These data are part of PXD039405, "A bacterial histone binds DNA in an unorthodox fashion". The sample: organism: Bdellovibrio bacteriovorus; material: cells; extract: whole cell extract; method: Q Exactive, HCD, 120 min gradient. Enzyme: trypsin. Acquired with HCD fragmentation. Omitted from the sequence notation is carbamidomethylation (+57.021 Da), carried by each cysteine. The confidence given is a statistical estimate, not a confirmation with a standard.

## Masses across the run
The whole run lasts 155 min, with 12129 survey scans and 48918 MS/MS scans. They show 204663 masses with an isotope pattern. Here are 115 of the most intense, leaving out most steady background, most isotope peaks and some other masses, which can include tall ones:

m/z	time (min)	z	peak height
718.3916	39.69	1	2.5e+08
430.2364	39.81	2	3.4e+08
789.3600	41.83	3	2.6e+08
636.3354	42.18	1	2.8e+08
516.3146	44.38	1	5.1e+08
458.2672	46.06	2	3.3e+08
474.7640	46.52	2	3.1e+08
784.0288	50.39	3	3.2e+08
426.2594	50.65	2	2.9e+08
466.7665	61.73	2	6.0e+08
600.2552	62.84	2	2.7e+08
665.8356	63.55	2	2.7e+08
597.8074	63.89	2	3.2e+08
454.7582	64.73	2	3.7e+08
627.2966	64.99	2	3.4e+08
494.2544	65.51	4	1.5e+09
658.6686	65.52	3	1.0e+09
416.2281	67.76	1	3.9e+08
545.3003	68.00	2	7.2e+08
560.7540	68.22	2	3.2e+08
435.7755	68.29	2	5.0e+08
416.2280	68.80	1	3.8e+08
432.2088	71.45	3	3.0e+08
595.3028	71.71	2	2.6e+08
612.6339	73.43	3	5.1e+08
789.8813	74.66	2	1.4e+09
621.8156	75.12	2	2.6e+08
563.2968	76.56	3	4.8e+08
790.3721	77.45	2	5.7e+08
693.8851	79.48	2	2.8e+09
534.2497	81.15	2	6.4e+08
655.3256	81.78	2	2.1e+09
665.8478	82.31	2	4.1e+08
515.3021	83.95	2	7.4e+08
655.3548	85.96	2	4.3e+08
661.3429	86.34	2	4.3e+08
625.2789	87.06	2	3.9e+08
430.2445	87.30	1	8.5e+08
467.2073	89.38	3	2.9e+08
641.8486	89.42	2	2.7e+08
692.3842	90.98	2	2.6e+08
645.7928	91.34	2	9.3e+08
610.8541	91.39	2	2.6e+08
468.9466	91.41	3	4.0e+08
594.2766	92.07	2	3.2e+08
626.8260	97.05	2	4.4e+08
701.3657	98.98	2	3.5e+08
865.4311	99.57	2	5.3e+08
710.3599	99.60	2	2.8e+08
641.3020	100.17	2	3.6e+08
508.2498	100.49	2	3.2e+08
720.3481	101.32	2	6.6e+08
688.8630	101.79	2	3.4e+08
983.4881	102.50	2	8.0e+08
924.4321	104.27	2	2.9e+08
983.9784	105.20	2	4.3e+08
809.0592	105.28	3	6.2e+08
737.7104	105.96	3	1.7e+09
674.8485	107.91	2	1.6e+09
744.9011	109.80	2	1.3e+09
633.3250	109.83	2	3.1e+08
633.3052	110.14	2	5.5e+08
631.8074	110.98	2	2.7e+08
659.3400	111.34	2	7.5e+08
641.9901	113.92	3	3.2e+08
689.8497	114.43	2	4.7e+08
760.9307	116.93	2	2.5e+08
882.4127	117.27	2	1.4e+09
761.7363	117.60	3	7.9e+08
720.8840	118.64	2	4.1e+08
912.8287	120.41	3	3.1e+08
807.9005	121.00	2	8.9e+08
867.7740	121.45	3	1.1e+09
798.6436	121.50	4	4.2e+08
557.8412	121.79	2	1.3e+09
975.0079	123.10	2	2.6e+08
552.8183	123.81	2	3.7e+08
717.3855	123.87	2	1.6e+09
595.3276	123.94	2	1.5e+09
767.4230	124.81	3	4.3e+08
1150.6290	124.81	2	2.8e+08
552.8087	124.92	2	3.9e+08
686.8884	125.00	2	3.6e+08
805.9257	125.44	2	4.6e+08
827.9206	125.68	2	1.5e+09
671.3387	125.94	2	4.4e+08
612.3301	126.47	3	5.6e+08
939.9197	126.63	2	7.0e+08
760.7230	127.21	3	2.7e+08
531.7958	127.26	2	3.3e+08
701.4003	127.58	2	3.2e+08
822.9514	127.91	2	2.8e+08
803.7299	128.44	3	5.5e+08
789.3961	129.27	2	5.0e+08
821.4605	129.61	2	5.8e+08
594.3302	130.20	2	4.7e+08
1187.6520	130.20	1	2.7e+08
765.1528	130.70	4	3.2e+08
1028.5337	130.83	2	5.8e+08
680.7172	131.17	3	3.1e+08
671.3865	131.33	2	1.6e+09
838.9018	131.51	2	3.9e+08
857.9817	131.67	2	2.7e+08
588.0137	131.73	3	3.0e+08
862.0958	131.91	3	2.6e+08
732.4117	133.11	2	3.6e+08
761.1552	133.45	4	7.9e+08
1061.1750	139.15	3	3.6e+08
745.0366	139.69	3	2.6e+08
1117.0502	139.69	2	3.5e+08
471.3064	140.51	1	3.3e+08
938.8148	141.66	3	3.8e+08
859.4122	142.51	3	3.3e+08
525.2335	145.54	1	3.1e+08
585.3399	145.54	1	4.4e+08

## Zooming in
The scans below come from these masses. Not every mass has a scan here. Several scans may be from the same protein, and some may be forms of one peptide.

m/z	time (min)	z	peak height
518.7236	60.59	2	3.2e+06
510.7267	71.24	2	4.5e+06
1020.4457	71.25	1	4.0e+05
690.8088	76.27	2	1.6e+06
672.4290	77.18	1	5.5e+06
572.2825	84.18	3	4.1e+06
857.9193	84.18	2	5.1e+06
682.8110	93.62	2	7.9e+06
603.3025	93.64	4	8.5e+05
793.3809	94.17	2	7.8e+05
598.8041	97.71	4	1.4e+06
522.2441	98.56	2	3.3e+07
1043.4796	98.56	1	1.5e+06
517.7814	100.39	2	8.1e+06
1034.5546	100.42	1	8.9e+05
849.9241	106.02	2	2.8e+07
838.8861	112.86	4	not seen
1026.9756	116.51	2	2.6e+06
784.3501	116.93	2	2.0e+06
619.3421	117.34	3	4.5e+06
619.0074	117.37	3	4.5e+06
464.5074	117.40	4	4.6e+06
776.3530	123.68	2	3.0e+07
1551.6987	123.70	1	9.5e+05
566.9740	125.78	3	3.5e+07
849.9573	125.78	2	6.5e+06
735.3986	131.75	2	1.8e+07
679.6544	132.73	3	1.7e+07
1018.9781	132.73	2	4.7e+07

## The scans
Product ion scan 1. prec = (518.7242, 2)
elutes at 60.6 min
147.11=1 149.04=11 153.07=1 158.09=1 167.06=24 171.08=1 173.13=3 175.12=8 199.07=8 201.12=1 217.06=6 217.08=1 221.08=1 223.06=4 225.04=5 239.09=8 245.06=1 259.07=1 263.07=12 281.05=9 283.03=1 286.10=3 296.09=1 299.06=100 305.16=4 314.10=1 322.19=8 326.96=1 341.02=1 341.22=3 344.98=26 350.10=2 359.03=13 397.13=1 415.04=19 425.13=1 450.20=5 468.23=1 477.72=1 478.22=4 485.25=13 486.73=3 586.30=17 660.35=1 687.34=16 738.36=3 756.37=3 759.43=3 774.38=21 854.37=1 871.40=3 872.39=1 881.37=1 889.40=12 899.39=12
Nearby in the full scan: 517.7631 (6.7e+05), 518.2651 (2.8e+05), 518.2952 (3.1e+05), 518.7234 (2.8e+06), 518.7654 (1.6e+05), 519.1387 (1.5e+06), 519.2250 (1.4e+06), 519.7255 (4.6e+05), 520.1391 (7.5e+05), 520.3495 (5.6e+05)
Assignments: y6 (774.38) | y4 (586.30) | y5 (687.34) | y3 (485.25) | b2 (263.07) | y7 (889.40) | y1 (175.12) | b2-CH4SO (199.07) | y2 (322.19) | y2-NH3 (305.16) | y6-H2O (756.37) | b3-CH4SO (286.10) | y7-H2O (871.40) | b3 (350.10) | y3-NH3 (468.23) | y1-NH3 (158.09) | b2-H2O (245.06)
Assignment: M[Oxidation]DSTTYFR
Assignment confidence: 99%
Source protein: HD-GYP hydrolase domain containing protein (Bd2325, Q6MKR0)

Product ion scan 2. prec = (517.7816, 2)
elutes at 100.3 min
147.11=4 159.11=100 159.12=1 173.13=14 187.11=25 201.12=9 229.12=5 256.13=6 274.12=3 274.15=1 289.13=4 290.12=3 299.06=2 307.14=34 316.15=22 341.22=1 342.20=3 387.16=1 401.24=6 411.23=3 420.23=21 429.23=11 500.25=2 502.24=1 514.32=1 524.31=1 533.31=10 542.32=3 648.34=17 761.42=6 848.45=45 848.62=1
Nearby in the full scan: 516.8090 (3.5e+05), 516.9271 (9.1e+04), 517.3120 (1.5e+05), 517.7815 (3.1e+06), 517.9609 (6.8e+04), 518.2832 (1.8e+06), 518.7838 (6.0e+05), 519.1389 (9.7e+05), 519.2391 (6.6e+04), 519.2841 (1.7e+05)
Assignments: a2 (159.11) | y7 (848.45) | y2 (307.14) | b2 (187.11) | int SLD (316.15) | y3 (420.23) | y5 (648.34) | int SL-CO (173.13) | int SLDI (429.23) | y4 (533.31) | int SL (201.12) | y6 (761.42) | b3-H2O (256.13) | int LD (229.12) | y1 (147.11) | y2-H2O (289.13) | int LDI (342.20) | int LC (274.12) | y2-NH3 (290.12)
Assignment: SVSLDILCK
Assignment confidence: 99%
Source protein: HD-GYP hydrolase domain containing protein (Bd2325, Q6MKR0)

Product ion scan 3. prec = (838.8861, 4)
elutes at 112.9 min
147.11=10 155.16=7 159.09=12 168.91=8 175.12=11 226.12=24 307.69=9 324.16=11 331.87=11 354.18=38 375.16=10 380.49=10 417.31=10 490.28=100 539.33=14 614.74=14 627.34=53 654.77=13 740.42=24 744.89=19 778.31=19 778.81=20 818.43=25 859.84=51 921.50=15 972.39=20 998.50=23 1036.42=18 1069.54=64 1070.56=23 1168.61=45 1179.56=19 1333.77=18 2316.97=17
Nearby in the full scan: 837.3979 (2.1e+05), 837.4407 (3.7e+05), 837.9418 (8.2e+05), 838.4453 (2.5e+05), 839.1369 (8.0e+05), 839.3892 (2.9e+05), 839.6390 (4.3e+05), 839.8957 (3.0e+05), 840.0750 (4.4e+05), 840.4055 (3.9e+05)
Assignments: y4 (490.28) | y9 (1069.54) | y5 (627.34) | b15 2+ (859.84) | y10 (1168.61) | int PQQ (354.18) | y6 (740.42) | int PQ (226.12) | y8 (998.50) | b14 2+ 13C (778.81) | b17 2+ (972.39) | b14 2+ (778.31) | b18 2+ (1036.42) | Imm-W (159.09) | y1 (175.12)
Assignment: AACFEHHESWAGN[Deamidated]GYPQQLVAEEIHPFAR
Assignment confidence: 65%
Close rivals: something else 35%
Source protein: HD-GYP hydrolase domain containing protein (Bd2325, Q6MKR0), if the peptide is right

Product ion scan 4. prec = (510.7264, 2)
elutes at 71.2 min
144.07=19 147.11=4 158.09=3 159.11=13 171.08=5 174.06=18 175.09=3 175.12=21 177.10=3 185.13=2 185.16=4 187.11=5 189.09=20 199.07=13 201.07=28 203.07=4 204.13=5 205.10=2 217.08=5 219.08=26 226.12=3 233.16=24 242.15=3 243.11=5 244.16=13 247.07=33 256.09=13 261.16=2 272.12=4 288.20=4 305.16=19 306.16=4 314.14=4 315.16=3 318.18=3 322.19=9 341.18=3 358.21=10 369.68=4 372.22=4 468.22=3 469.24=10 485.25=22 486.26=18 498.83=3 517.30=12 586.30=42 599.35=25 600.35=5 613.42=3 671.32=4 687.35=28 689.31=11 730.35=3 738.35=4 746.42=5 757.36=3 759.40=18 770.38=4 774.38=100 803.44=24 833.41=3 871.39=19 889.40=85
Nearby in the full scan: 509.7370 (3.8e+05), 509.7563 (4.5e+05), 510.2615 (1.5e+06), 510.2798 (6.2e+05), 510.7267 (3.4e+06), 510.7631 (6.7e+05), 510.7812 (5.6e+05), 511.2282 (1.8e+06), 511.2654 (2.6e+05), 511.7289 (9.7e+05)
Against scan 1, the neutral mass is about 16.00 Da lighter. Shared peaks include scan 1's y1, y2, y3, y4, y5, y6 and y7. Moved by the same mass: that scan's b2 to 247.07.
Assignments: y6 (774.38) | y7 (889.40) | y4 (586.30) | b2 (247.07) | y5 (687.35) | a2 (219.08) | y3 (485.25) | y1 (175.12) | int ST (189.09) | y2-NH3 (305.16) | y7-H2O (871.39) | y2 (322.19) | int ST-H2O (171.08) | int DS (203.07) | y3-NH3 (468.22) | y1-NH3 (158.09)
Assignment: MDSTTYFR
Assignment confidence: 99%
Source protein: HD-GYP hydrolase domain containing protein (Bd2325, Q6MKR0)

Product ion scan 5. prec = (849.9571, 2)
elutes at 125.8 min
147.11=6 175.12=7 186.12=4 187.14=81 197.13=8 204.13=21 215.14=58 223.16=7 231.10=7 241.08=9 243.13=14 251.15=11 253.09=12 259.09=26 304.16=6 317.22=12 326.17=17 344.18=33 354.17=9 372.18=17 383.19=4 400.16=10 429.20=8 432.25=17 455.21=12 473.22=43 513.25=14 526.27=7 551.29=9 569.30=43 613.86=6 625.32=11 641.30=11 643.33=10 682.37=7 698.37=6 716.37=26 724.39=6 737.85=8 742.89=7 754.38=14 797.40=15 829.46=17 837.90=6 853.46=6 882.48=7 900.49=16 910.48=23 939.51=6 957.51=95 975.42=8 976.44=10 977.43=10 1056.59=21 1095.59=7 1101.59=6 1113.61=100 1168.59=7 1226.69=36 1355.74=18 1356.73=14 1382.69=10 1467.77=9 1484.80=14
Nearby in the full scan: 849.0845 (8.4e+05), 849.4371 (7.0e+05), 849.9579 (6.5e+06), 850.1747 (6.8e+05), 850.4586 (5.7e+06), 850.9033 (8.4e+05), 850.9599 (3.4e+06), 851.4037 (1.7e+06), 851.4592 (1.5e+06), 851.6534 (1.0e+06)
Assignments: y11 (1113.61) | y9 (957.51) | a2 (187.14) | b2 (215.14) | b4 (473.22) | y5 (569.30) | y12 (1226.69) | b3 (344.18) | y6 (716.37) | int EE (259.09) | y2 (204.13) | y10 (1056.59) | y13 (1355.74) | int LEE (372.18) | y4 (432.25) | y7 (829.46) | b3-H2O (326.17) | y8 (900.49) | int LFHD (513.25) | int LE (243.13) | b4-H2O (455.21) | y3 (317.22) | int HD (253.09) | b6-H2O (625.32) | int FHD (400.16) | b13 (1382.69) | b6 (643.33) | int EE-H2O (241.08) | int LEE-H2O (354.17) | y5-H2O (551.29) | b2-H2O (197.13) | int EELG (429.20) | y14 2+ (742.89) | y11-H2O (1095.59) | int EE-CO (231.10) | y8-H2O (882.48) | y9-H2O (939.51) | y1 (147.11) | y6-H2O (698.37) | b7-H2O (724.39) | y12 2+ (613.86) | y2-H2O (186.12)
Assignment: TLEELGVGALFHDIGK
Assignment confidence: 99%
Source protein: HD-GYP hydrolase domain containing protein (Bd2325, Q6MKR0)

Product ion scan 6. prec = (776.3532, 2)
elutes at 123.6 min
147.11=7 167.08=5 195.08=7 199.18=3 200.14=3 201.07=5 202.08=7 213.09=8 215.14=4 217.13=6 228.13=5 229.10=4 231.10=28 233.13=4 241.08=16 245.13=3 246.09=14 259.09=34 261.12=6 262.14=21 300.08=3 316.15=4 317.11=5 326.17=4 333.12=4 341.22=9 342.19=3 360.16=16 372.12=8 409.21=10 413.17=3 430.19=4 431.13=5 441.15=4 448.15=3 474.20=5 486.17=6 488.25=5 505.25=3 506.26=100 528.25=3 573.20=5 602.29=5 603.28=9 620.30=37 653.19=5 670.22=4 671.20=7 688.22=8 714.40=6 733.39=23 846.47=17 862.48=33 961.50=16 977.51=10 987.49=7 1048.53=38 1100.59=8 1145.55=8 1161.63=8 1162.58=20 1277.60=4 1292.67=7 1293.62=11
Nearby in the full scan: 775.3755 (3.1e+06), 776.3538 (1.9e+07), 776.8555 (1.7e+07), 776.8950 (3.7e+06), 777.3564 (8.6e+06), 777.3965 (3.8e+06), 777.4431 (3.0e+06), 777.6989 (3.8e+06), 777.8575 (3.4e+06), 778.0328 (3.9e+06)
Assignments: y4 (506.26) | y9 (1048.53) | y5 (620.30) | b2 (259.09) | a2 (231.10) | y6 (733.39) | y2 (262.14) | y10 (1162.58) | y7 (846.47) | y8 (961.50) | b2-H2O (241.08) | int PFD (360.16) | int MN (246.09) | y11 (1293.62) | y3 (409.21) | y5-NH3 (603.28) | int LLN (341.22) | b3-H2O (372.12) | y10-NH3 (1145.55) | b6-H2O (688.22) | int NS (202.08) | y1 (147.11) | int PF-CO (217.13) | b4-H2O (486.17) | y4-H2O (488.25) | int NSD (317.11) | y5-H2O (602.29) | int LN (228.13) | b5-H2O (573.20) | int NPFD (474.20) | int NSDL (430.19) | int MNS (333.12) | int SDL (316.15) | int PF (245.13) | int MNSD (448.15) | int LN-CO (200.14)
Assignment: EEMNSDLLNPFDK
Assignment confidence: 99%
Source protein: HD-GYP hydrolase domain containing protein (Bd2325, Q6MKR0)
Likely interfering peptide: YPMLADPTFQLTR/2 at m/z 776.90, with b2 (261.12) | b4 (505.25) | y7 (862.48) | y8 (977.51) | y10 (1161.63) | y11 (1292.67)

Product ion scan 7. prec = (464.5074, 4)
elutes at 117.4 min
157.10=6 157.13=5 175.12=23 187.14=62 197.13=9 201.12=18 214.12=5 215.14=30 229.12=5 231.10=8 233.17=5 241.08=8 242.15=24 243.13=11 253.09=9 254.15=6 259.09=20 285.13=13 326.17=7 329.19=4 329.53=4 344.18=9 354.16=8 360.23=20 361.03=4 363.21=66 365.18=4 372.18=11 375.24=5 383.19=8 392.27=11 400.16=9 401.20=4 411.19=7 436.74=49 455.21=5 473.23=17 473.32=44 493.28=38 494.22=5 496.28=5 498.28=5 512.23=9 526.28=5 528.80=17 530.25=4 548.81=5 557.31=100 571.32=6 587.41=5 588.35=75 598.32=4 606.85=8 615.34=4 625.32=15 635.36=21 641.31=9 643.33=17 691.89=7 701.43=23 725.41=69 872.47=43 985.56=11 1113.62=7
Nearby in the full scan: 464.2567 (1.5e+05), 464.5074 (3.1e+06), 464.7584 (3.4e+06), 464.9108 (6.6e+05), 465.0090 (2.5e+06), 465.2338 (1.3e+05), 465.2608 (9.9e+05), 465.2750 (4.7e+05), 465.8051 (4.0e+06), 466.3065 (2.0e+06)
Compared with scan 5, the neutral mass is about 156.10 Da heavier. Shared peaks include scan 5's b2, b3, b4 and b6. Shifted by that mass: that scan's y2 to 360.23 (y3 here), y3 to 473.32 (y4 here), y4 to 588.35 (y5 here), y5 to 725.41 (y6 here), y6 to 872.47 (y7 here).
Assignments: y10 2+ (557.31) | y5 (588.35) | y6 (725.41) | y6 2+ (363.21) | a2 (187.14) | y7 2+ (436.74) | y4 (473.32) | y7 (872.47) | y8 2+ (493.28) | b2 (215.14) | int GAL (242.15) | y1 (175.12) | y12 2+ (635.36) | int EE (259.09) | y3 (360.23) | int DI-CO (201.12) | b4 (473.23) | y9 2+ (528.80) | b6 (643.33) | b6-H2O (625.32) | int FH (285.13) | int LEE (372.18) | int LE (243.13) | y8 (985.56) | int FHD (400.16) | int HD (253.09) | b2-H2O (197.13) | b3 (344.18) | int LEE-H2O (354.16) | y11 2+ (606.85) | int EE-CO (231.10) | int EE-H2O (241.08) | b3-H2O (326.17) | y10 (1113.62) | y13 2+ (691.89) | int GV (157.10) | y5-NH3 (571.32) | int DI (229.12) | b4-H2O (455.21) | int GVG (214.12) | a6 (615.34) | y8 3+ 13C (329.53) | y8 3+ (329.19)
Assignment: TLEELGVGALFHDIGKR
Assignment confidence: 99%
Source protein: HD-GYP hydrolase domain containing protein (Bd2325, Q6MKR0)

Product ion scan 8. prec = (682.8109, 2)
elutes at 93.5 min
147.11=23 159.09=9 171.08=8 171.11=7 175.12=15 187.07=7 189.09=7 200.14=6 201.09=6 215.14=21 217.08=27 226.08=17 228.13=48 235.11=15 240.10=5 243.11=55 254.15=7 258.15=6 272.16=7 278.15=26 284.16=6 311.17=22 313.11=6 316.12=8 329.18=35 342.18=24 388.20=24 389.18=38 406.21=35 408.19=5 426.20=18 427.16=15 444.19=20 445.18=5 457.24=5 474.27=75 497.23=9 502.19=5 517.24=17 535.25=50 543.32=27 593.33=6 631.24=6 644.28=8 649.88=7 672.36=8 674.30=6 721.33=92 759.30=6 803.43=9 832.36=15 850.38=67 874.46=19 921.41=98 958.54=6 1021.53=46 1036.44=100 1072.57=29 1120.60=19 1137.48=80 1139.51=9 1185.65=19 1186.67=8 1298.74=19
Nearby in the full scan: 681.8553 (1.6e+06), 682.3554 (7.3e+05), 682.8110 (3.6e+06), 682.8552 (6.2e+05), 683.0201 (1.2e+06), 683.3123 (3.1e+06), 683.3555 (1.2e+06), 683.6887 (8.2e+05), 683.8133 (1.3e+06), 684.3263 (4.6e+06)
Assignments: y8 (1036.44) | y7 (921.41) | y5 (721.33) | y9 (1137.48) | y6 (850.38) | y4 (535.25) | b3 (228.13) | y3-NH3 (389.18) | b4 (329.18) | y3 (406.21) | int TD (217.08) | y2 (278.15) | y3-H2O (388.20) | y1 (147.11) | b4-H2O (311.17) | int LT (215.14) | b5-H2O (426.20) | y4-H2O (517.24) | y6-H2O (832.36) | Imm-W (159.09) | b6-H2O (497.23) | b7 (644.28) | int GL (171.11) | int GLT-H2O (254.15) | int TD-CO (189.09) | int DA (187.07) | int GLT (272.16) | int AE (201.09) | a3 (200.14) | precursor-NH3 2+ (674.30) | int DAEW (502.19)
Assignment: GGLTDAEWEQMK
Assignment confidence: 99%
Source protein: HD-GYP hydrolase domain containing protein (Bd2325, Q6MKR0)

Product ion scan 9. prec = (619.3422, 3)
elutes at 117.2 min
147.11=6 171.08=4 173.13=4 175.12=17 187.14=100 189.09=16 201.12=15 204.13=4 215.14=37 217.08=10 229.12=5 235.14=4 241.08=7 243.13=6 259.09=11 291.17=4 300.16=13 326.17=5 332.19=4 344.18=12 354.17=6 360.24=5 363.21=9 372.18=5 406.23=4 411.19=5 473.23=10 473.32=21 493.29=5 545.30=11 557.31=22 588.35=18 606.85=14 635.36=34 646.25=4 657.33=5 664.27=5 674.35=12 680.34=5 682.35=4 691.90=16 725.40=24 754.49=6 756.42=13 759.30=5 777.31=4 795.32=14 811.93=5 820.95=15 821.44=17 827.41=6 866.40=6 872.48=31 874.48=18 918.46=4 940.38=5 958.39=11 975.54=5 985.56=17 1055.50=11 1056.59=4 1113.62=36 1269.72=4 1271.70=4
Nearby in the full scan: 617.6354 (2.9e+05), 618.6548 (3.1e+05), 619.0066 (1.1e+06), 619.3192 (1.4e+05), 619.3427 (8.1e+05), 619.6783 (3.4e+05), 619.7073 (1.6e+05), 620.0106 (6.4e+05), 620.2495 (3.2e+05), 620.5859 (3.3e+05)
Assignments: a2 (187.14) | b2 (215.14) | y10 (1113.62) | y12 2+ (635.36) | y7 (872.48) | y6 (725.40) | y10 2+ (557.31) | y4 (473.32) | y5 (588.35) | y8 (985.56) | y1 (175.12) | y13 2+ (691.90) | int DI-CO (201.12) | y15 2+ (820.95) | y11 2+ (606.85) | int ELG (300.16) | y14 2+ (756.42) | b3 (344.18) | int EE (259.09) | b4 (473.23) | y6 2+ (363.21) | int EE-H2O (241.08) | int LE (243.13) | int LEE-H2O (354.17) | y3 (360.24) | b3-H2O (326.17) | y8 2+ (493.29) | y15-H2O 2+ (811.93) | int LEE (372.18) | int DI (229.12) | y9 (1056.59) | y12 (1269.72)
Assignment: TLEELGVGALFHDIGKR via the M+1 peak
Assignment confidence: 99%
Source protein: HD-GYP hydrolase domain containing protein (Bd2325, Q6MKR0)

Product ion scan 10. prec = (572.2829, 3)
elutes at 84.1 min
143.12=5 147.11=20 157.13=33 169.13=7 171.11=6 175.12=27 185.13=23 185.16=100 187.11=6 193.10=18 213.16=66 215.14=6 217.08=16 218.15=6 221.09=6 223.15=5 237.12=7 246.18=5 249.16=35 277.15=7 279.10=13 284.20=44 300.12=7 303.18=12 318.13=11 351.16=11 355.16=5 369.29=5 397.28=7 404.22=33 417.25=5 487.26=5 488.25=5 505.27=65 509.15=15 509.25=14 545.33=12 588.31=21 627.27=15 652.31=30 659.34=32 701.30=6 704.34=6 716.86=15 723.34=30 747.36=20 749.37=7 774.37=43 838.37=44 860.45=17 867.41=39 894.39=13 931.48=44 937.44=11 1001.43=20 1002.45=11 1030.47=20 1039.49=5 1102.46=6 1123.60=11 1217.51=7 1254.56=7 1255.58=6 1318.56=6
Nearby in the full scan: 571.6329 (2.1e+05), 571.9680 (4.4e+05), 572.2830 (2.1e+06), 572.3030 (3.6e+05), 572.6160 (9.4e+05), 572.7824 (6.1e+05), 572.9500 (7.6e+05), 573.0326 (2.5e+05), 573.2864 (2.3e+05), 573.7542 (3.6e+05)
Assignments: a2 (185.16) | b2 (213.16) | y4 (505.27) | b3 (284.20) | y7 (838.37) | y7-CH4SO (774.37) | int AI-CO (157.13) | y3 (404.22) | y6-CH4SO (659.34) | y6 (723.34) | y5 (652.31) | y1 (175.12) | int AI (185.13) | y5-CH4SO (588.31) | y8 (1001.43) | int TD (217.08) | int YD (279.10) | y2 (303.18) | int TDT (318.13) | y8-CH4SO (937.44) | int TDT-H2O (300.12) | b4 (397.28) | y11-CH4SO (1254.56) | y10 (1217.51) | int IT (215.14) | int VA (171.11) | y11 (1318.56) | a4 (369.29) | y4-NH3 (488.25) | y4-H2O (487.26) | int VA-CO (143.12)
Assignment: IVAITDTYDAM[Oxidation]TTQR
Assignment confidence: 99%
Source protein: HD-GYP hydrolase domain containing protein (Bd2325, Q6MKR0)

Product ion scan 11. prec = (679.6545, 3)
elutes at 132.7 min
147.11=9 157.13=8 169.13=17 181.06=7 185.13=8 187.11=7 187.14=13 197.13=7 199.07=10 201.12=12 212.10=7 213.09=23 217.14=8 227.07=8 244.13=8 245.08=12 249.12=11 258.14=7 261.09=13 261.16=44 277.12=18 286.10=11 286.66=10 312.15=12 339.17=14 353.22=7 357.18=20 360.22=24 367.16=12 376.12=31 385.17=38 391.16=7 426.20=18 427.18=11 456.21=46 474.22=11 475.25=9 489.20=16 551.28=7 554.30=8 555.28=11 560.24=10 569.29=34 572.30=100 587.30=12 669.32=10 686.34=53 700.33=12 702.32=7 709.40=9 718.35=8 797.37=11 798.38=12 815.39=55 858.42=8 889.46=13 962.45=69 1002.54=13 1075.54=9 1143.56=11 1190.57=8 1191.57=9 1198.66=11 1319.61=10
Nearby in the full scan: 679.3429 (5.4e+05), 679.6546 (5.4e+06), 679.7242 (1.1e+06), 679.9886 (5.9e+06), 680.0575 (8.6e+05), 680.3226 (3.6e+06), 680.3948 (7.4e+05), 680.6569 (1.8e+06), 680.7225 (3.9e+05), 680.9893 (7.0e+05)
Assignments: y5 (572.30) | y8 (962.45) | y7 (815.39) | y6 (686.34) | b5-H2O (456.21) | y2 (261.16) | b4-H2O (385.17) | b6-H2O (569.29) | int MED (376.12) | y3 (360.22) | int PD (213.09) | int NPDV (426.20) | int FE (277.12) | int LMED (489.20) | int ME (261.09) | b7-H2O (700.33) | int PDV (312.15) | int ED (245.08) | b6 (587.30) | int FE-CO (249.12) | b3-H2O (286.10) | y7-H2O (797.37) | y5-NH3 (555.28) | b5 (474.22) | y6-NH3 (669.32) | b2-H2O (199.07) | y11 (1319.61) | y5 2+ (286.66) | y1 (147.11) | y9 (1075.54) | y4 (475.25) | y10 13C (1191.57) | b7 (718.35) | y5-H2O (554.30) | y10 (1190.57) | int AL-CO (157.13) | y2-NH3 (244.13) | int AL (185.13) | int ED-H2O (227.07) | y15-H2O 2+ (858.42) | int FEN (391.16) | int SVA (258.14) | int NP (212.10) | int SV (187.11)
Assignment: ESSVALMEDLFENPDVNK
Assignment confidence: 99%
Source protein: HD-GYP hydrolase domain containing protein (Bd2325, Q6MKR0)

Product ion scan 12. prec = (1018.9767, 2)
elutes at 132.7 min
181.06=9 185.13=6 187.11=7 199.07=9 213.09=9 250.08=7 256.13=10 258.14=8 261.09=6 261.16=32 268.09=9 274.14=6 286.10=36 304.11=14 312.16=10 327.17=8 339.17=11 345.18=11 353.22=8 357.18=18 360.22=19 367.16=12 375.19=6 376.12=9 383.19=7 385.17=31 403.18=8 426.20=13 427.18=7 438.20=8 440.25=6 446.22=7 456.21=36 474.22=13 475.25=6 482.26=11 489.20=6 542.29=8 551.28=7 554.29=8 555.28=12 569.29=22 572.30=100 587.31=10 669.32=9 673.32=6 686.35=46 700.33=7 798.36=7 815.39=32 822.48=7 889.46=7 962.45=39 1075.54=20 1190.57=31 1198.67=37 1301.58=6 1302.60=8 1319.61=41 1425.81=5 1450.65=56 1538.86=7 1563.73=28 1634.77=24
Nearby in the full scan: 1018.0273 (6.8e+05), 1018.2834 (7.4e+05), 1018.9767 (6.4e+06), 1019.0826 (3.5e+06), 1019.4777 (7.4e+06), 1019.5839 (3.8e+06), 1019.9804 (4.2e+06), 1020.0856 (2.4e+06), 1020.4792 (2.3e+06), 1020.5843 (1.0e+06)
Same neutral mass as scan 11, in a different charge state and at about the same time. Shared peaks include scan 11's y4, y5, y6, y7, y8, y9, y10 and y11.
Assignments: y5 (572.30) | y12 (1450.65) | y6 (686.35) | y11 (1319.61) | y8 (962.45) | b3-H2O (286.10) | b5-H2O (456.21) | y7 (815.39) | y2 (261.16) | b4-H2O (385.17) | y10 (1190.57) | y13 (1563.73) | y14 (1634.77) | b6-H2O (569.29) | y9 (1075.54) | y3 (360.22) | b3 (304.11) | int NPDV (426.20) | b5 (474.22) | int SSVA (345.18) | int SSV-H2O (256.13) | b6 (587.31) | int PDV (312.16) | y6-NH3 (669.32) | int MED (376.12) | b2-H2O (199.07) | int PD (213.09) | int SVA (258.14) | b4 (403.18) | y5-H2O (554.29) | b7-H2O (700.33) | a5 (446.22) | y7-NH3 (798.36) | int SV (187.11) | a4 (375.19) | y4 (475.25) | int AL (185.13) | int SSV (274.14) | int ME (261.09)
Assignment: ESSVALMEDLFENPDVNK
Assignment confidence: 99%
Source protein: HD-GYP hydrolase domain containing protein (Bd2325, Q6MKR0)

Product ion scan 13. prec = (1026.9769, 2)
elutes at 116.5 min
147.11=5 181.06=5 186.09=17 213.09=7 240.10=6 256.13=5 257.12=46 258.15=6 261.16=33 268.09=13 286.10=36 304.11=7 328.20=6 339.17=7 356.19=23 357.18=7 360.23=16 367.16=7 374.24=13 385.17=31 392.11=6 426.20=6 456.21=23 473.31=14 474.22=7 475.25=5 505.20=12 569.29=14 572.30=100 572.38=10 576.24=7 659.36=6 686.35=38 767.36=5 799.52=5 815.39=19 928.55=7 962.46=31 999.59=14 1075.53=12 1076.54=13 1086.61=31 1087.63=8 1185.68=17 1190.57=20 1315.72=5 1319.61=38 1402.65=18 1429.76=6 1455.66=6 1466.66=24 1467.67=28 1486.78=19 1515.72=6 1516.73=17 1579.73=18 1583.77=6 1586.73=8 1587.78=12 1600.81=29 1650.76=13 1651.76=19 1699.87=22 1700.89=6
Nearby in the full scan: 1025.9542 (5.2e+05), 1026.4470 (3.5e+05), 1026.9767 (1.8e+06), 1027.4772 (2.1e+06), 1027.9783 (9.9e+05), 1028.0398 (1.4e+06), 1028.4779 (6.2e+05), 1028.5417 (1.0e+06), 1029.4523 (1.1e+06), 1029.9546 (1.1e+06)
Compared with scan 11, this peptide measures about 16.00 Da heavier. The peaks in common include that scan's y4, y5, y6, y7, y8, y9, y10 and y11.
Assignments: y5 (572.30) | y11 (1319.61) | y6 (686.35) | b3-H2O (286.10) | y2 (261.16) | b4-H2O (385.17) | y8 (962.46) | y12 13C (1467.67) | y12 (1466.66) | b5-H2O (456.21) | y10 (1190.57) | y14 13C (1651.76) | y7 (815.39) | y13 (1579.73) | y12-CH4SO (1402.65) | y3 (360.23) | b6-H2O (569.29) | y9 13C (1076.54) | y14 (1650.76) | int LM[Oxidation]ED (505.20) | y9 (1075.53) | int PD (213.09) | b3 (304.11) | b5 (474.22) | int SVA (258.15) | int M[Oxidation]ED (392.11) | int NPDV (426.20) | y1 (147.11) | y4 (475.25)
Assignment: ESSVALM[Oxidation]EDLFENPDVNK
Assignment confidence: 99%
Source protein: HD-GYP hydrolase domain containing protein (Bd2325, Q6MKR0)

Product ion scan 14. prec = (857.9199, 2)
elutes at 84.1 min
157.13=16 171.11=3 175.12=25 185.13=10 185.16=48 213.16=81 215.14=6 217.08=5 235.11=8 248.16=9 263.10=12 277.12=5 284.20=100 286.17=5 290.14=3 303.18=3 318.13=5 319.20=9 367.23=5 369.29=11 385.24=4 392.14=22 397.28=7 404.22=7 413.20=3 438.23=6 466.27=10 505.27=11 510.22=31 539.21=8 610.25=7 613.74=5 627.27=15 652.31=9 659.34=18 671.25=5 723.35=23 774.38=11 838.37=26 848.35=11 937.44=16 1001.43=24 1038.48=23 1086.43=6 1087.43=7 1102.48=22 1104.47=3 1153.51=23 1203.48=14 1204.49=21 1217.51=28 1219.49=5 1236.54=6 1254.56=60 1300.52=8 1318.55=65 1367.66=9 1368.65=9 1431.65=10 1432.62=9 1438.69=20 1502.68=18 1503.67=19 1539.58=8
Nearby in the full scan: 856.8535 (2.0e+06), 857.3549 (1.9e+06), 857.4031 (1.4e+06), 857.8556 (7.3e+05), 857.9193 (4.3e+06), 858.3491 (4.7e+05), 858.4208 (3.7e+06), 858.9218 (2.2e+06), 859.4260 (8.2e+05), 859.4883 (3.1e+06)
Same neutral mass as scan 10, in a different charge state and at about the same time. Recurring here: that scan's y3, y4, y5, y6, y7, y8, y10 and y11.
Assignments: b3 (284.20) | b2 (213.16) | y11 (1318.55) | y11-CH4SO (1254.56) | a2 (185.16) | y10 (1217.51) | y7 (838.37) | y1 (175.12) | y8 (1001.43) | y6 (723.35) | y9-CH4SO (1038.48) | y10-CH4SO (1153.51) | y9 (1102.48) | y13-CH4SO (1438.69) | y13 13C (1503.67) | y6-CH4SO (659.34) | y13 (1502.68) | int AI-CO (157.13) | y8-CH4SO (937.44) | y4 (505.27) | a4 (369.29) | y7-CH4SO (774.38) | y12 (1431.65) | int AI (185.13) | y5 (652.31) | y3 (404.22) | b4 (397.28) | int IT (215.14) | int TD (217.08) | int AIT (286.17) | int TDT (318.13) | int VAIT (385.24) | int VA (171.11) | y2 (303.18)
Assignment: IVAITDTYDAM[Oxidation]TTQR
Assignment confidence: 99%
Source protein: HD-GYP hydrolase domain containing protein (Bd2325, Q6MKR0)

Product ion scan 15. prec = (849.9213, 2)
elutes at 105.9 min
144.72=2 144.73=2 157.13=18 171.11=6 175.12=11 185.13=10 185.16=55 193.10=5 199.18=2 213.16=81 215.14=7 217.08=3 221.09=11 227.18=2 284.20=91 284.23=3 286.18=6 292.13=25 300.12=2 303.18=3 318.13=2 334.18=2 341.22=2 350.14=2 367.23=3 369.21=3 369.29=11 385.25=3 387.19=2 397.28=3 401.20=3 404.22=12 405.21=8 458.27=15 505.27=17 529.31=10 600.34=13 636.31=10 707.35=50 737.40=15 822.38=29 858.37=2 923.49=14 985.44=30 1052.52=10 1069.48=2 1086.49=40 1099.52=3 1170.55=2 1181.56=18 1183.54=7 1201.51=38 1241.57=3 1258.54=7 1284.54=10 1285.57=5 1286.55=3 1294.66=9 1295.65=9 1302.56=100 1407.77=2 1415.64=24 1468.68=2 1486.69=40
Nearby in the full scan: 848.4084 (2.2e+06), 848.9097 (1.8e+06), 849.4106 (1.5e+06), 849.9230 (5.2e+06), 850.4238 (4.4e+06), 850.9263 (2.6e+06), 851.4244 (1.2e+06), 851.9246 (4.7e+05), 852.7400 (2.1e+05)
Relative to scan 14, this peptide measures about 16.00 Da lighter. The peaks in common include scan 14's b2, b3, b4, y1, y2, y3 and y4. Shifted by that mass: scan 14's y5 to 636.31, y6 to 707.35, y7 to 822.38, y8 to 985.44, y9 to 1086.49.
Assignments: y11 (1302.56) | b3 (284.20) | b2 (213.16) | a2 (185.16) | y6 (707.35) | y9 (1086.49) | y13 (1486.69) | y10 (1201.51) | y8 (985.44) | y7 (822.38) | y12 (1415.64) | int AI-CO (157.13) | y4 (505.27) | y3 (404.22) | y1 (175.12) | a4 (369.29) | y5 (636.31) | int AI (185.13) | y11-H2O (1284.54) | int IT (215.14) | int AIT (286.18) | int VA (171.11) | int TD (217.08) | int VAIT (385.25) | b4 (397.28) | y2 (303.18) | int AITD (401.20) | y13-H2O (1468.68) | int TDT (318.13) | int TDT-H2O (300.12) | y3-NH3 (387.19)
Assignment: IVAITDTYDAMTTQR
Assignment confidence: 99%
Source protein: HD-GYP hydrolase domain containing protein (Bd2325, Q6MKR0)

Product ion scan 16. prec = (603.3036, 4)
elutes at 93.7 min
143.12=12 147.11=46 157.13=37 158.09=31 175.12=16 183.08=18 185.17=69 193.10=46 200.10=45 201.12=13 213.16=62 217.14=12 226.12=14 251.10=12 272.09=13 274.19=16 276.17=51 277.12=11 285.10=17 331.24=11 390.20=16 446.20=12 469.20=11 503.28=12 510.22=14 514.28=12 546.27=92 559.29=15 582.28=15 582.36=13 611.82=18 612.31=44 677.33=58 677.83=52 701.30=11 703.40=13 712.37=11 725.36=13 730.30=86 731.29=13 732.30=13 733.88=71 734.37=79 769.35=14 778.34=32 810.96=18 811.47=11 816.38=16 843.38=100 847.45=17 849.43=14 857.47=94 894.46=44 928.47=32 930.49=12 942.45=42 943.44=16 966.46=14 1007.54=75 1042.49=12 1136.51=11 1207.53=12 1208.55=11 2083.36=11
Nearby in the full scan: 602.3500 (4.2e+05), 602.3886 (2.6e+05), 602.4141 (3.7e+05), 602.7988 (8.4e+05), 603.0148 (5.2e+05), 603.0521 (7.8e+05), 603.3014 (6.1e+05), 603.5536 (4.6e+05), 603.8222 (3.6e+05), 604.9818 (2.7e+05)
Assignments: b7 (843.38) | y8 (857.47) | y10-NH3 2+ (546.27) | b6 (730.30) | y13 2+ 13C (734.37) | y13 2+ (733.88) | y12 2+ (677.33) | y1 (147.11) | b8 (942.45) | y11 2+ (611.82) | b2 (285.10) | b14-NH3 2+ (816.38) | int PQYGL (559.29) | b4 (510.22) | y13-NH3 2+ (725.36) | int PQYG (446.20) | y3 (331.24)
Assignment: M[Oxidation]HPQYGLVIMNNHPNISDAIK via the M+2 peak
Assignment confidence: 98%
Source protein: HD-GYP hydrolase domain containing protein (Bd2325, Q6MKR0)

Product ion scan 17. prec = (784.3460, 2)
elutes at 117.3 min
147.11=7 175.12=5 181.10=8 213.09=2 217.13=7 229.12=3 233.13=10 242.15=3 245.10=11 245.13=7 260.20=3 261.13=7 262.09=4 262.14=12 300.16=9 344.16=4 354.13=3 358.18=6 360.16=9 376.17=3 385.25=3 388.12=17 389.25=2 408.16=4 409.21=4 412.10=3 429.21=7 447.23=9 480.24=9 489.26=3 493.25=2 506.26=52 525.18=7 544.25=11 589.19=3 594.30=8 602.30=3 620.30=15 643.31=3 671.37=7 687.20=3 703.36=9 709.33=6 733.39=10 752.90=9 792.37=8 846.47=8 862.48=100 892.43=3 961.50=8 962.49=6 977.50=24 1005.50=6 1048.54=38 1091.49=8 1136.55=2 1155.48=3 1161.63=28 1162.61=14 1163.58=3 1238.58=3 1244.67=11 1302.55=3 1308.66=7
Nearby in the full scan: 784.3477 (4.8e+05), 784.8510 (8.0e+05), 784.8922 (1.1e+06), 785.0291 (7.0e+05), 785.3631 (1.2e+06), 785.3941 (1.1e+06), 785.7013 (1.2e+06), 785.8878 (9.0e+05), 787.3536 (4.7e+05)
Compared with scan 6, the neutral mass is about 15.99 Da heavier. Recurring here: scan 6's y2, y3, y4, y5, y6, y7, y8 and y9.
Assignments: y4 (506.26) | y9 (1048.54) | b3-H2O (388.12) | y5 (620.30) | y2 (262.14) | y6 (733.39) | int PFD (360.16) | y8 (961.50) | y7 (846.47) | y1 (147.11) | y3 (409.21) | b5-H2O (589.19)
Assignment: EEM[Oxidation]NSDLLNPFDK
Assignment confidence: 90%
Source protein: HD-GYP hydrolase domain containing protein (Bd2325, Q6MKR0)

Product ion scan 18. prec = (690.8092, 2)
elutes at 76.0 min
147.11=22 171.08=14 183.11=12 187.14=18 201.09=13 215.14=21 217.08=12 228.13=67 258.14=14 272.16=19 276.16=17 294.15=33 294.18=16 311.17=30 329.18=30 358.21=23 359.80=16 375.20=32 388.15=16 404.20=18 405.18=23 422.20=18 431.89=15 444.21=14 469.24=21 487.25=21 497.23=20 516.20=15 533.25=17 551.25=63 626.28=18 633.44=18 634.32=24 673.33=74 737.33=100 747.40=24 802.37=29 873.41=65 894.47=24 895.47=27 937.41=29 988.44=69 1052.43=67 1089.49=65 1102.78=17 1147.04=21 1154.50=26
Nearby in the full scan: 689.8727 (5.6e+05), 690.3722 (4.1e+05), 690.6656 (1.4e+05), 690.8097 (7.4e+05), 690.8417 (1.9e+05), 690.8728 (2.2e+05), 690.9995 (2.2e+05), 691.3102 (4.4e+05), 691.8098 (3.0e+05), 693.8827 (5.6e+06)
Relative to scan 8, this peptide measures about 16.00 Da heavier. The peaks in common include that scan's b3, b4 and y1. Moved by the same mass: that scan's y2 to 294.15, y3 to 422.20, y4 to 551.25, y5 to 737.33, y7 to 937.41.
Assignments: y5 (737.33) | y5-CH4SO (673.33) | y8-CH4SO (988.44) | b3 (228.13) | y8 (1052.43) | y9-CH4SO (1089.49) | y7-CH4SO (873.41) | y4 (551.25) | y2 (294.15) | b4 (329.18) | b4-H2O (311.17) | y7 (937.41) | y6-CH4SO (802.37) | y3-NH3 (405.18) | y3-CH4SO (358.21) | y1 (147.11) | y4-CH4SO (487.25) | b6-H2O (497.23) | int GLT (272.16) | y3-H2O (404.20) | y3 (422.20) | b7-H2O (626.28) | b5 (444.21)
Assignment: GGLTDAEWEQM[Oxidation]K
Assignment confidence: 99%
Source protein: HD-GYP hydrolase domain containing protein (Bd2325, Q6MKR0)

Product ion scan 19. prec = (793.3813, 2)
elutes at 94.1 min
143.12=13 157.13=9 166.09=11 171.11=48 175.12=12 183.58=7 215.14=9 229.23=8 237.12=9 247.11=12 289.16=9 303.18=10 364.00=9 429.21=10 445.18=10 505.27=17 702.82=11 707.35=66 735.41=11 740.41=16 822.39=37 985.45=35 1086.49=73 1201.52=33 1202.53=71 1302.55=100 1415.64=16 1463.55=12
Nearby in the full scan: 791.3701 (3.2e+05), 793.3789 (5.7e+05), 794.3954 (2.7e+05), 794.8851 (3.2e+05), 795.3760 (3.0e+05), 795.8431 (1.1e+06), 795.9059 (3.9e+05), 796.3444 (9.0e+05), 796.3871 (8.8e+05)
Compared with scan 15, this peptide measures about 113.08 Da lighter. Recurring here: scan 15's y4, y6, y7, y8, y9, y10, y11 and y12. Moved by the same mass: that scan's b3 to 171.11 (b2 here).
Assignments: y11 (1302.55) | y9 (1086.49) | y6 (707.35) | b2 (171.11) | y7 (822.39) | y8 (985.45) | y10 (1201.52) | y4 (505.27) | y12 (1415.64) | a2 (143.12) | y1 (175.12) | y2 (303.18) | int IT (215.14)
Assignment: VAITDTYDAMTTQR
Assignment confidence: 99%
Source protein: HD-GYP hydrolase domain containing protein (Bd2325, Q6MKR0)

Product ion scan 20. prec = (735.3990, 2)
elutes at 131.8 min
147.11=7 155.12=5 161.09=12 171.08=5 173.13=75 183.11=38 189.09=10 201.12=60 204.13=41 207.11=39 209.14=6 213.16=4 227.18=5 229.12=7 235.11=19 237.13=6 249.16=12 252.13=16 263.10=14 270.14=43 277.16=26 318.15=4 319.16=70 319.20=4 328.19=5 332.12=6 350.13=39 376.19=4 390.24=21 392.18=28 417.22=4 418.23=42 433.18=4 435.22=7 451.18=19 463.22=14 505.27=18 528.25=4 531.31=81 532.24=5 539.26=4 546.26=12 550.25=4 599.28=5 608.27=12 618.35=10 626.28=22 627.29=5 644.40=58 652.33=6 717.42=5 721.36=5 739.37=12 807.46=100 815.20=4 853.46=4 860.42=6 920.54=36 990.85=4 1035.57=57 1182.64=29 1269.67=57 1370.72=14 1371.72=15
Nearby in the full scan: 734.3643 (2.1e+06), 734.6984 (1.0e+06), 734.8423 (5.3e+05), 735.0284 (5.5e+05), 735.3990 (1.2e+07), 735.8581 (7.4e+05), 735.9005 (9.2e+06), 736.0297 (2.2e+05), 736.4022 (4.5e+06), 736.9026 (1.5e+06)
Assignments: y7 (807.46) | y5 (531.31) | a2 (173.13) | y3 (319.16) | b2 (201.12) | y6 (644.40) | y11 (1269.67) | y9 (1035.57) | b3-H2O (270.14) | y4 (418.23) | y2 (204.13) | int SF-CO (207.11) | int SFD (350.13) | b2-H2O (183.11) | y8 (920.54) | y10 (1182.64) | int DIY (392.18) | int IY (277.16) | int IYI (390.24) | int SF (235.11) | int TSFD (451.18) | int DIYI (505.27) | y12 13C (1371.72) | int SFDI (463.22) | y12 (1370.72) | int FD (263.10) | int IY-CO (249.16) | int TS-CO (161.09) | int TS (189.09) | int DI (229.12) | b4 (435.22) | y1 (147.11) | int SFD-H2O (332.12) | int IL (227.18) | int TS-H2O (171.08) | int LVD (328.19) | b5-H2O (532.24) | int LV (213.16) | int FDI (376.19) | b5 (550.25)
Assignment: VTSFDIYILVDGK
Assignment confidence: 99%
Source protein: HD-GYP hydrolase domain containing protein (Bd2325, Q6MKR0)

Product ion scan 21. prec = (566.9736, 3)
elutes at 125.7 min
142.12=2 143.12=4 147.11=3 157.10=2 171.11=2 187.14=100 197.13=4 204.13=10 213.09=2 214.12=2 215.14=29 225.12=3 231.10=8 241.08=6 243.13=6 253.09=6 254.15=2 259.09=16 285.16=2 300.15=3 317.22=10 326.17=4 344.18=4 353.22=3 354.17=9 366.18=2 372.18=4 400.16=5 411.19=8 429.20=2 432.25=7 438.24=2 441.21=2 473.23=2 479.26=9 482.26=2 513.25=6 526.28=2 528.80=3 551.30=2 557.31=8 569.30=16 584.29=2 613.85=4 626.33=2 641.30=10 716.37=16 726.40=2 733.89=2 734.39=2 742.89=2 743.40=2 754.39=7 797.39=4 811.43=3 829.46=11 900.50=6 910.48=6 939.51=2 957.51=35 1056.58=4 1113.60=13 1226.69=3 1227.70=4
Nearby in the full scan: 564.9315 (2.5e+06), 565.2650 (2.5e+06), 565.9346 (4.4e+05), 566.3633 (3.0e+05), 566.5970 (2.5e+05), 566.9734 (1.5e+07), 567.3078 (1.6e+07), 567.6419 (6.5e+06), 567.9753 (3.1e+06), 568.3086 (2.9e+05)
The same neutral mass as scan 5, at another charge and at about the same time. Shared peaks include that scan's y7, y8, y9, y10, y11, y12, y12 2+ and y14 2+.
Assignments: a2 (187.14) | y9 (957.51) | b2 (215.14) | y6 (716.37) | int EE (259.09) | y5 (569.30) | y11 (1113.60) | y7 (829.46) | y2 (204.13) | y3 (317.22) | y9 2+ (479.26) | int LEE-H2O (354.17) | int EE-CO (231.10) | y11 2+ (557.31) | y4 (432.25) | y8 (900.50) | int LFHD (513.25) | int HD (253.09) | int EE-H2O (241.08) | int LE (243.13) | int FHD (400.16) | b3 (344.18) | y10 (1056.58) | int LG-CO (143.12) | y12 13C (1227.70) | y12 2+ (613.85) | b2-H2O (197.13) | int LEE (372.18) | b3-H2O (326.17) | y12 (1226.69) | int LE-H2O (225.12) | y1 (147.11) | int ELG (300.15) | y10 2+ (528.80) | int GVG (214.12) | int EELG (429.20) | y9-H2O (939.51) | int GV (157.10) | b4 (473.23) | int HDI (366.18) | int LG (171.11) | y5-H2O (551.30) | y14-H2O 2+ 13C (734.39) | y14 2+ 13C (743.40) | y14 2+ (742.89) | y14-H2O 2+ (733.89) | y5 2+ (285.16)
Assignment: TLEELGVGALFHDIGK
Assignment confidence: 99%
Source protein: HD-GYP hydrolase domain containing protein (Bd2325, Q6MKR0)

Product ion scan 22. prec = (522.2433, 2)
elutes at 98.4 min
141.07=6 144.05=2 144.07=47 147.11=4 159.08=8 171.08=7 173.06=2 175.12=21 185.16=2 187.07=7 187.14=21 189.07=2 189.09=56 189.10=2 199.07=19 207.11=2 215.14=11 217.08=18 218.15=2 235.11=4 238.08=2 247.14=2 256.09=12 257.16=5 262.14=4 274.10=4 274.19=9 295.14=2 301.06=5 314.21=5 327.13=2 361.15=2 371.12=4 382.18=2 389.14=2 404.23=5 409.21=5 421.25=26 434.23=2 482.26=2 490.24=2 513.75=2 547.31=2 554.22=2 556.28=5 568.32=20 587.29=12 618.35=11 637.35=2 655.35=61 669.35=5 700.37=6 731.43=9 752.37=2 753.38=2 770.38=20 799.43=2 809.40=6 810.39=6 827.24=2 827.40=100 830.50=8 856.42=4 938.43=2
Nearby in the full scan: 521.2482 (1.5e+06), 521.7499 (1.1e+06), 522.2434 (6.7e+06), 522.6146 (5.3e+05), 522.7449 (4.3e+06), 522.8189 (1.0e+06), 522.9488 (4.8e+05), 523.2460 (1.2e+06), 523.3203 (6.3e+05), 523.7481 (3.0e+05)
Assignments: y7 (827.40) | y5 (655.35) | a2 (189.09) | y3 (421.25) | y1 (175.12) | y6 (770.38) | y4 (568.32) | b2-H2O (199.07) | b2 (217.08) | b3-H2O (256.09) | y2 (274.19) | int TG (159.08) | y7-H2O 13C (810.39) | y7-H2O (809.40) | int TG-H2O (141.07) | y3-NH3 (404.23) | y2-NH3 (257.16) | int SF (235.11) | b3 (274.10) | b4-H2O (371.12) | int SFF (382.18) | int SF-CO (207.11) | y5-H2O (637.35) | int GD (173.06) | int FF (295.14) | int FV (247.14) | y6-H2O (752.37)
Assignment: DTGDSFFVR
Assignment confidence: 99%
Source protein: HD-GYP hydrolase domain containing protein (Bd2325, Q6MKR0)

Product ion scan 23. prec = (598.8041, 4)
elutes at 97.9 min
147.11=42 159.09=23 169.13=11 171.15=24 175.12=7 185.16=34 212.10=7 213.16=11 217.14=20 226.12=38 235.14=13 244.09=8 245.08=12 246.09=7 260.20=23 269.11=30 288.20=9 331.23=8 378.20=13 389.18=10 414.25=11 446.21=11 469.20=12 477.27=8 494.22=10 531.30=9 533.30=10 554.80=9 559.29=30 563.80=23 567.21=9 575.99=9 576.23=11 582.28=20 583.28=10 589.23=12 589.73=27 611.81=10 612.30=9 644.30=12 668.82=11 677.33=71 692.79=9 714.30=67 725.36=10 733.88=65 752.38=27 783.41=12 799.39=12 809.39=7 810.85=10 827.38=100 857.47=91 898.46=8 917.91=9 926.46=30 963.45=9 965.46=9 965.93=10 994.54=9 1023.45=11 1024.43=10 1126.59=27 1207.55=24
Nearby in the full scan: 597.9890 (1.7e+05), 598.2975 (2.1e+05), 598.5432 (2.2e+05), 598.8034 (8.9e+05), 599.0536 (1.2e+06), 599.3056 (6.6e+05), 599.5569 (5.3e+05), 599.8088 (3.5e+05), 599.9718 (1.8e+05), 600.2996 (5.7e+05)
Assignments: b7 (827.38) | y8 (857.47) | y12 2+ (677.33) | b6 (714.30) | y13 2+ (733.88) | y1 (147.11) | int PQ (226.12) | int LV-CO (185.16) | b8 (926.46) | b2 (269.11) | int PQYGL (559.29) | y2 (260.20) | y14 2+ (783.41) | a7 (799.39) | int LV (213.16) | y12-NH3 2+ (668.82) | int PQYG (446.21) | y13-NH3 2+ (725.36) | y5 (533.30) | y11 2+ (611.81) | b4 (494.22) | int PQY (389.18) | b17-NH3 2+ (965.46) | y10 2+ (554.80) | y9 (994.54) | a8 (898.46) | y3 (331.23) | b7-H2O (809.39) | int PN (212.10) | int MN (246.09)
Assignment: MHPQYGLVIMNNHPNISDAIK
Assignment confidence: 99%
Source protein: HD-GYP hydrolase domain containing protein (Bd2325, Q6MKR0)

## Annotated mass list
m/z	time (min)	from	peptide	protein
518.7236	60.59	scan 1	M[Oxidation]DSTTYFR	HD-GYP hydrolase domain containing protein (Q6MKR0)
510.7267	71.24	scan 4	MDSTTYFR	HD-GYP hydrolase domain containing protein (Q6MKR0)
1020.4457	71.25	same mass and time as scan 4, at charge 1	MDSTTYFR	HD-GYP hydrolase domain containing protein (Q6MKR0)
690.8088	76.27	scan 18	GGLTDAEWEQM[Oxidation]K	HD-GYP hydrolase domain containing protein (Q6MKR0)
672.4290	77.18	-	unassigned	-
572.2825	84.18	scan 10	IVAITDTYDAM[Oxidation]TTQR	HD-GYP hydrolase domain containing protein (Q6MKR0)
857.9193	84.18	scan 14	IVAITDTYDAM[Oxidation]TTQR	HD-GYP hydrolase domain containing protein (Q6MKR0)
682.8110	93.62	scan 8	GGLTDAEWEQMK	HD-GYP hydrolase domain containing protein (Q6MKR0)
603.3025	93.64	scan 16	M[Oxidation]HPQYGLVIMNNHPNISDAIK via the M+2 peak	HD-GYP hydrolase domain containing protein (Q6MKR0)
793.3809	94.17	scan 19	VAITDTYDAMTTQR	HD-GYP hydrolase domain containing protein (Q6MKR0)
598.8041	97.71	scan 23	MHPQYGLVIMNNHPNISDAIK	HD-GYP hydrolase domain containing protein (Q6MKR0)
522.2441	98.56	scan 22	DTGDSFFVR	HD-GYP hydrolase domain containing protein (Q6MKR0)
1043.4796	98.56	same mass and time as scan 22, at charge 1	DTGDSFFVR	HD-GYP hydrolase domain containing protein (Q6MKR0)
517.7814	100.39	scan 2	SVSLDILCK	HD-GYP hydrolase domain containing protein (Q6MKR0)
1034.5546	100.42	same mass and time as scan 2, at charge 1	SVSLDILCK	HD-GYP hydrolase domain containing protein (Q6MKR0)
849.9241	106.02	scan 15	IVAITDTYDAMTTQR	HD-GYP hydrolase domain containing protein (Q6MKR0)
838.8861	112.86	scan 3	AACFEHHESWAGN[Deamidated]GYPQQLVAEEIHPFAR (uncertain)	HD-GYP hydrolase domain containing protein (Q6MKR0), if the peptide is right
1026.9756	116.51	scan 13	ESSVALM[Oxidation]EDLFENPDVNK	HD-GYP hydrolase domain containing protein (Q6MKR0)
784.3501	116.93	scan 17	EEM[Oxidation]NSDLLNPFDK	HD-GYP hydrolase domain containing protein (Q6MKR0)
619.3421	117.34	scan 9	TLEELGVGALFHDIGKR via the M+1 peak	HD-GYP hydrolase domain containing protein (Q6MKR0)
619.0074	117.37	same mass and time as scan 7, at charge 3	TLEELGVGALFHDIGKR	HD-GYP hydrolase domain containing protein (Q6MKR0)
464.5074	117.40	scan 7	TLEELGVGALFHDIGKR	HD-GYP hydrolase domain containing protein (Q6MKR0)
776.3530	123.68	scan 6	EEMNSDLLNPFDK	HD-GYP hydrolase domain containing protein (Q6MKR0)
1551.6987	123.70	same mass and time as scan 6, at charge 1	EEMNSDLLNPFDK	HD-GYP hydrolase domain containing protein (Q6MKR0)
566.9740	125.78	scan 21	TLEELGVGALFHDIGK	HD-GYP hydrolase domain containing protein (Q6MKR0)
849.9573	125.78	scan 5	TLEELGVGALFHDIGK	HD-GYP hydrolase domain containing protein (Q6MKR0)
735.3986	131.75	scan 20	VTSFDIYILVDGK	HD-GYP hydrolase domain containing protein (Q6MKR0)
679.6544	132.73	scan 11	ESSVALMEDLFENPDVNK	HD-GYP hydrolase domain containing protein (Q6MKR0)
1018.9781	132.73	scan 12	ESSVALMEDLFENPDVNK	HD-GYP hydrolase domain containing protein (Q6MKR0)

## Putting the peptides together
- Scans 1, 2, 4, 5, 6, 7, 8, 9, 10, 11, 12, 13, 14, 15, 16, 17, 18, 19, 20, 21, 22 and 23: 12 peptides of HD-GYP hydrolase domain containing protein (Bd2325, Q6MKR0). These scans cover residues 19-26, 37-49, 72-80, 93-105, 111-128, 188-213, 215-247 and 277-291 of its 332 residues. Scan 3 may belong here too.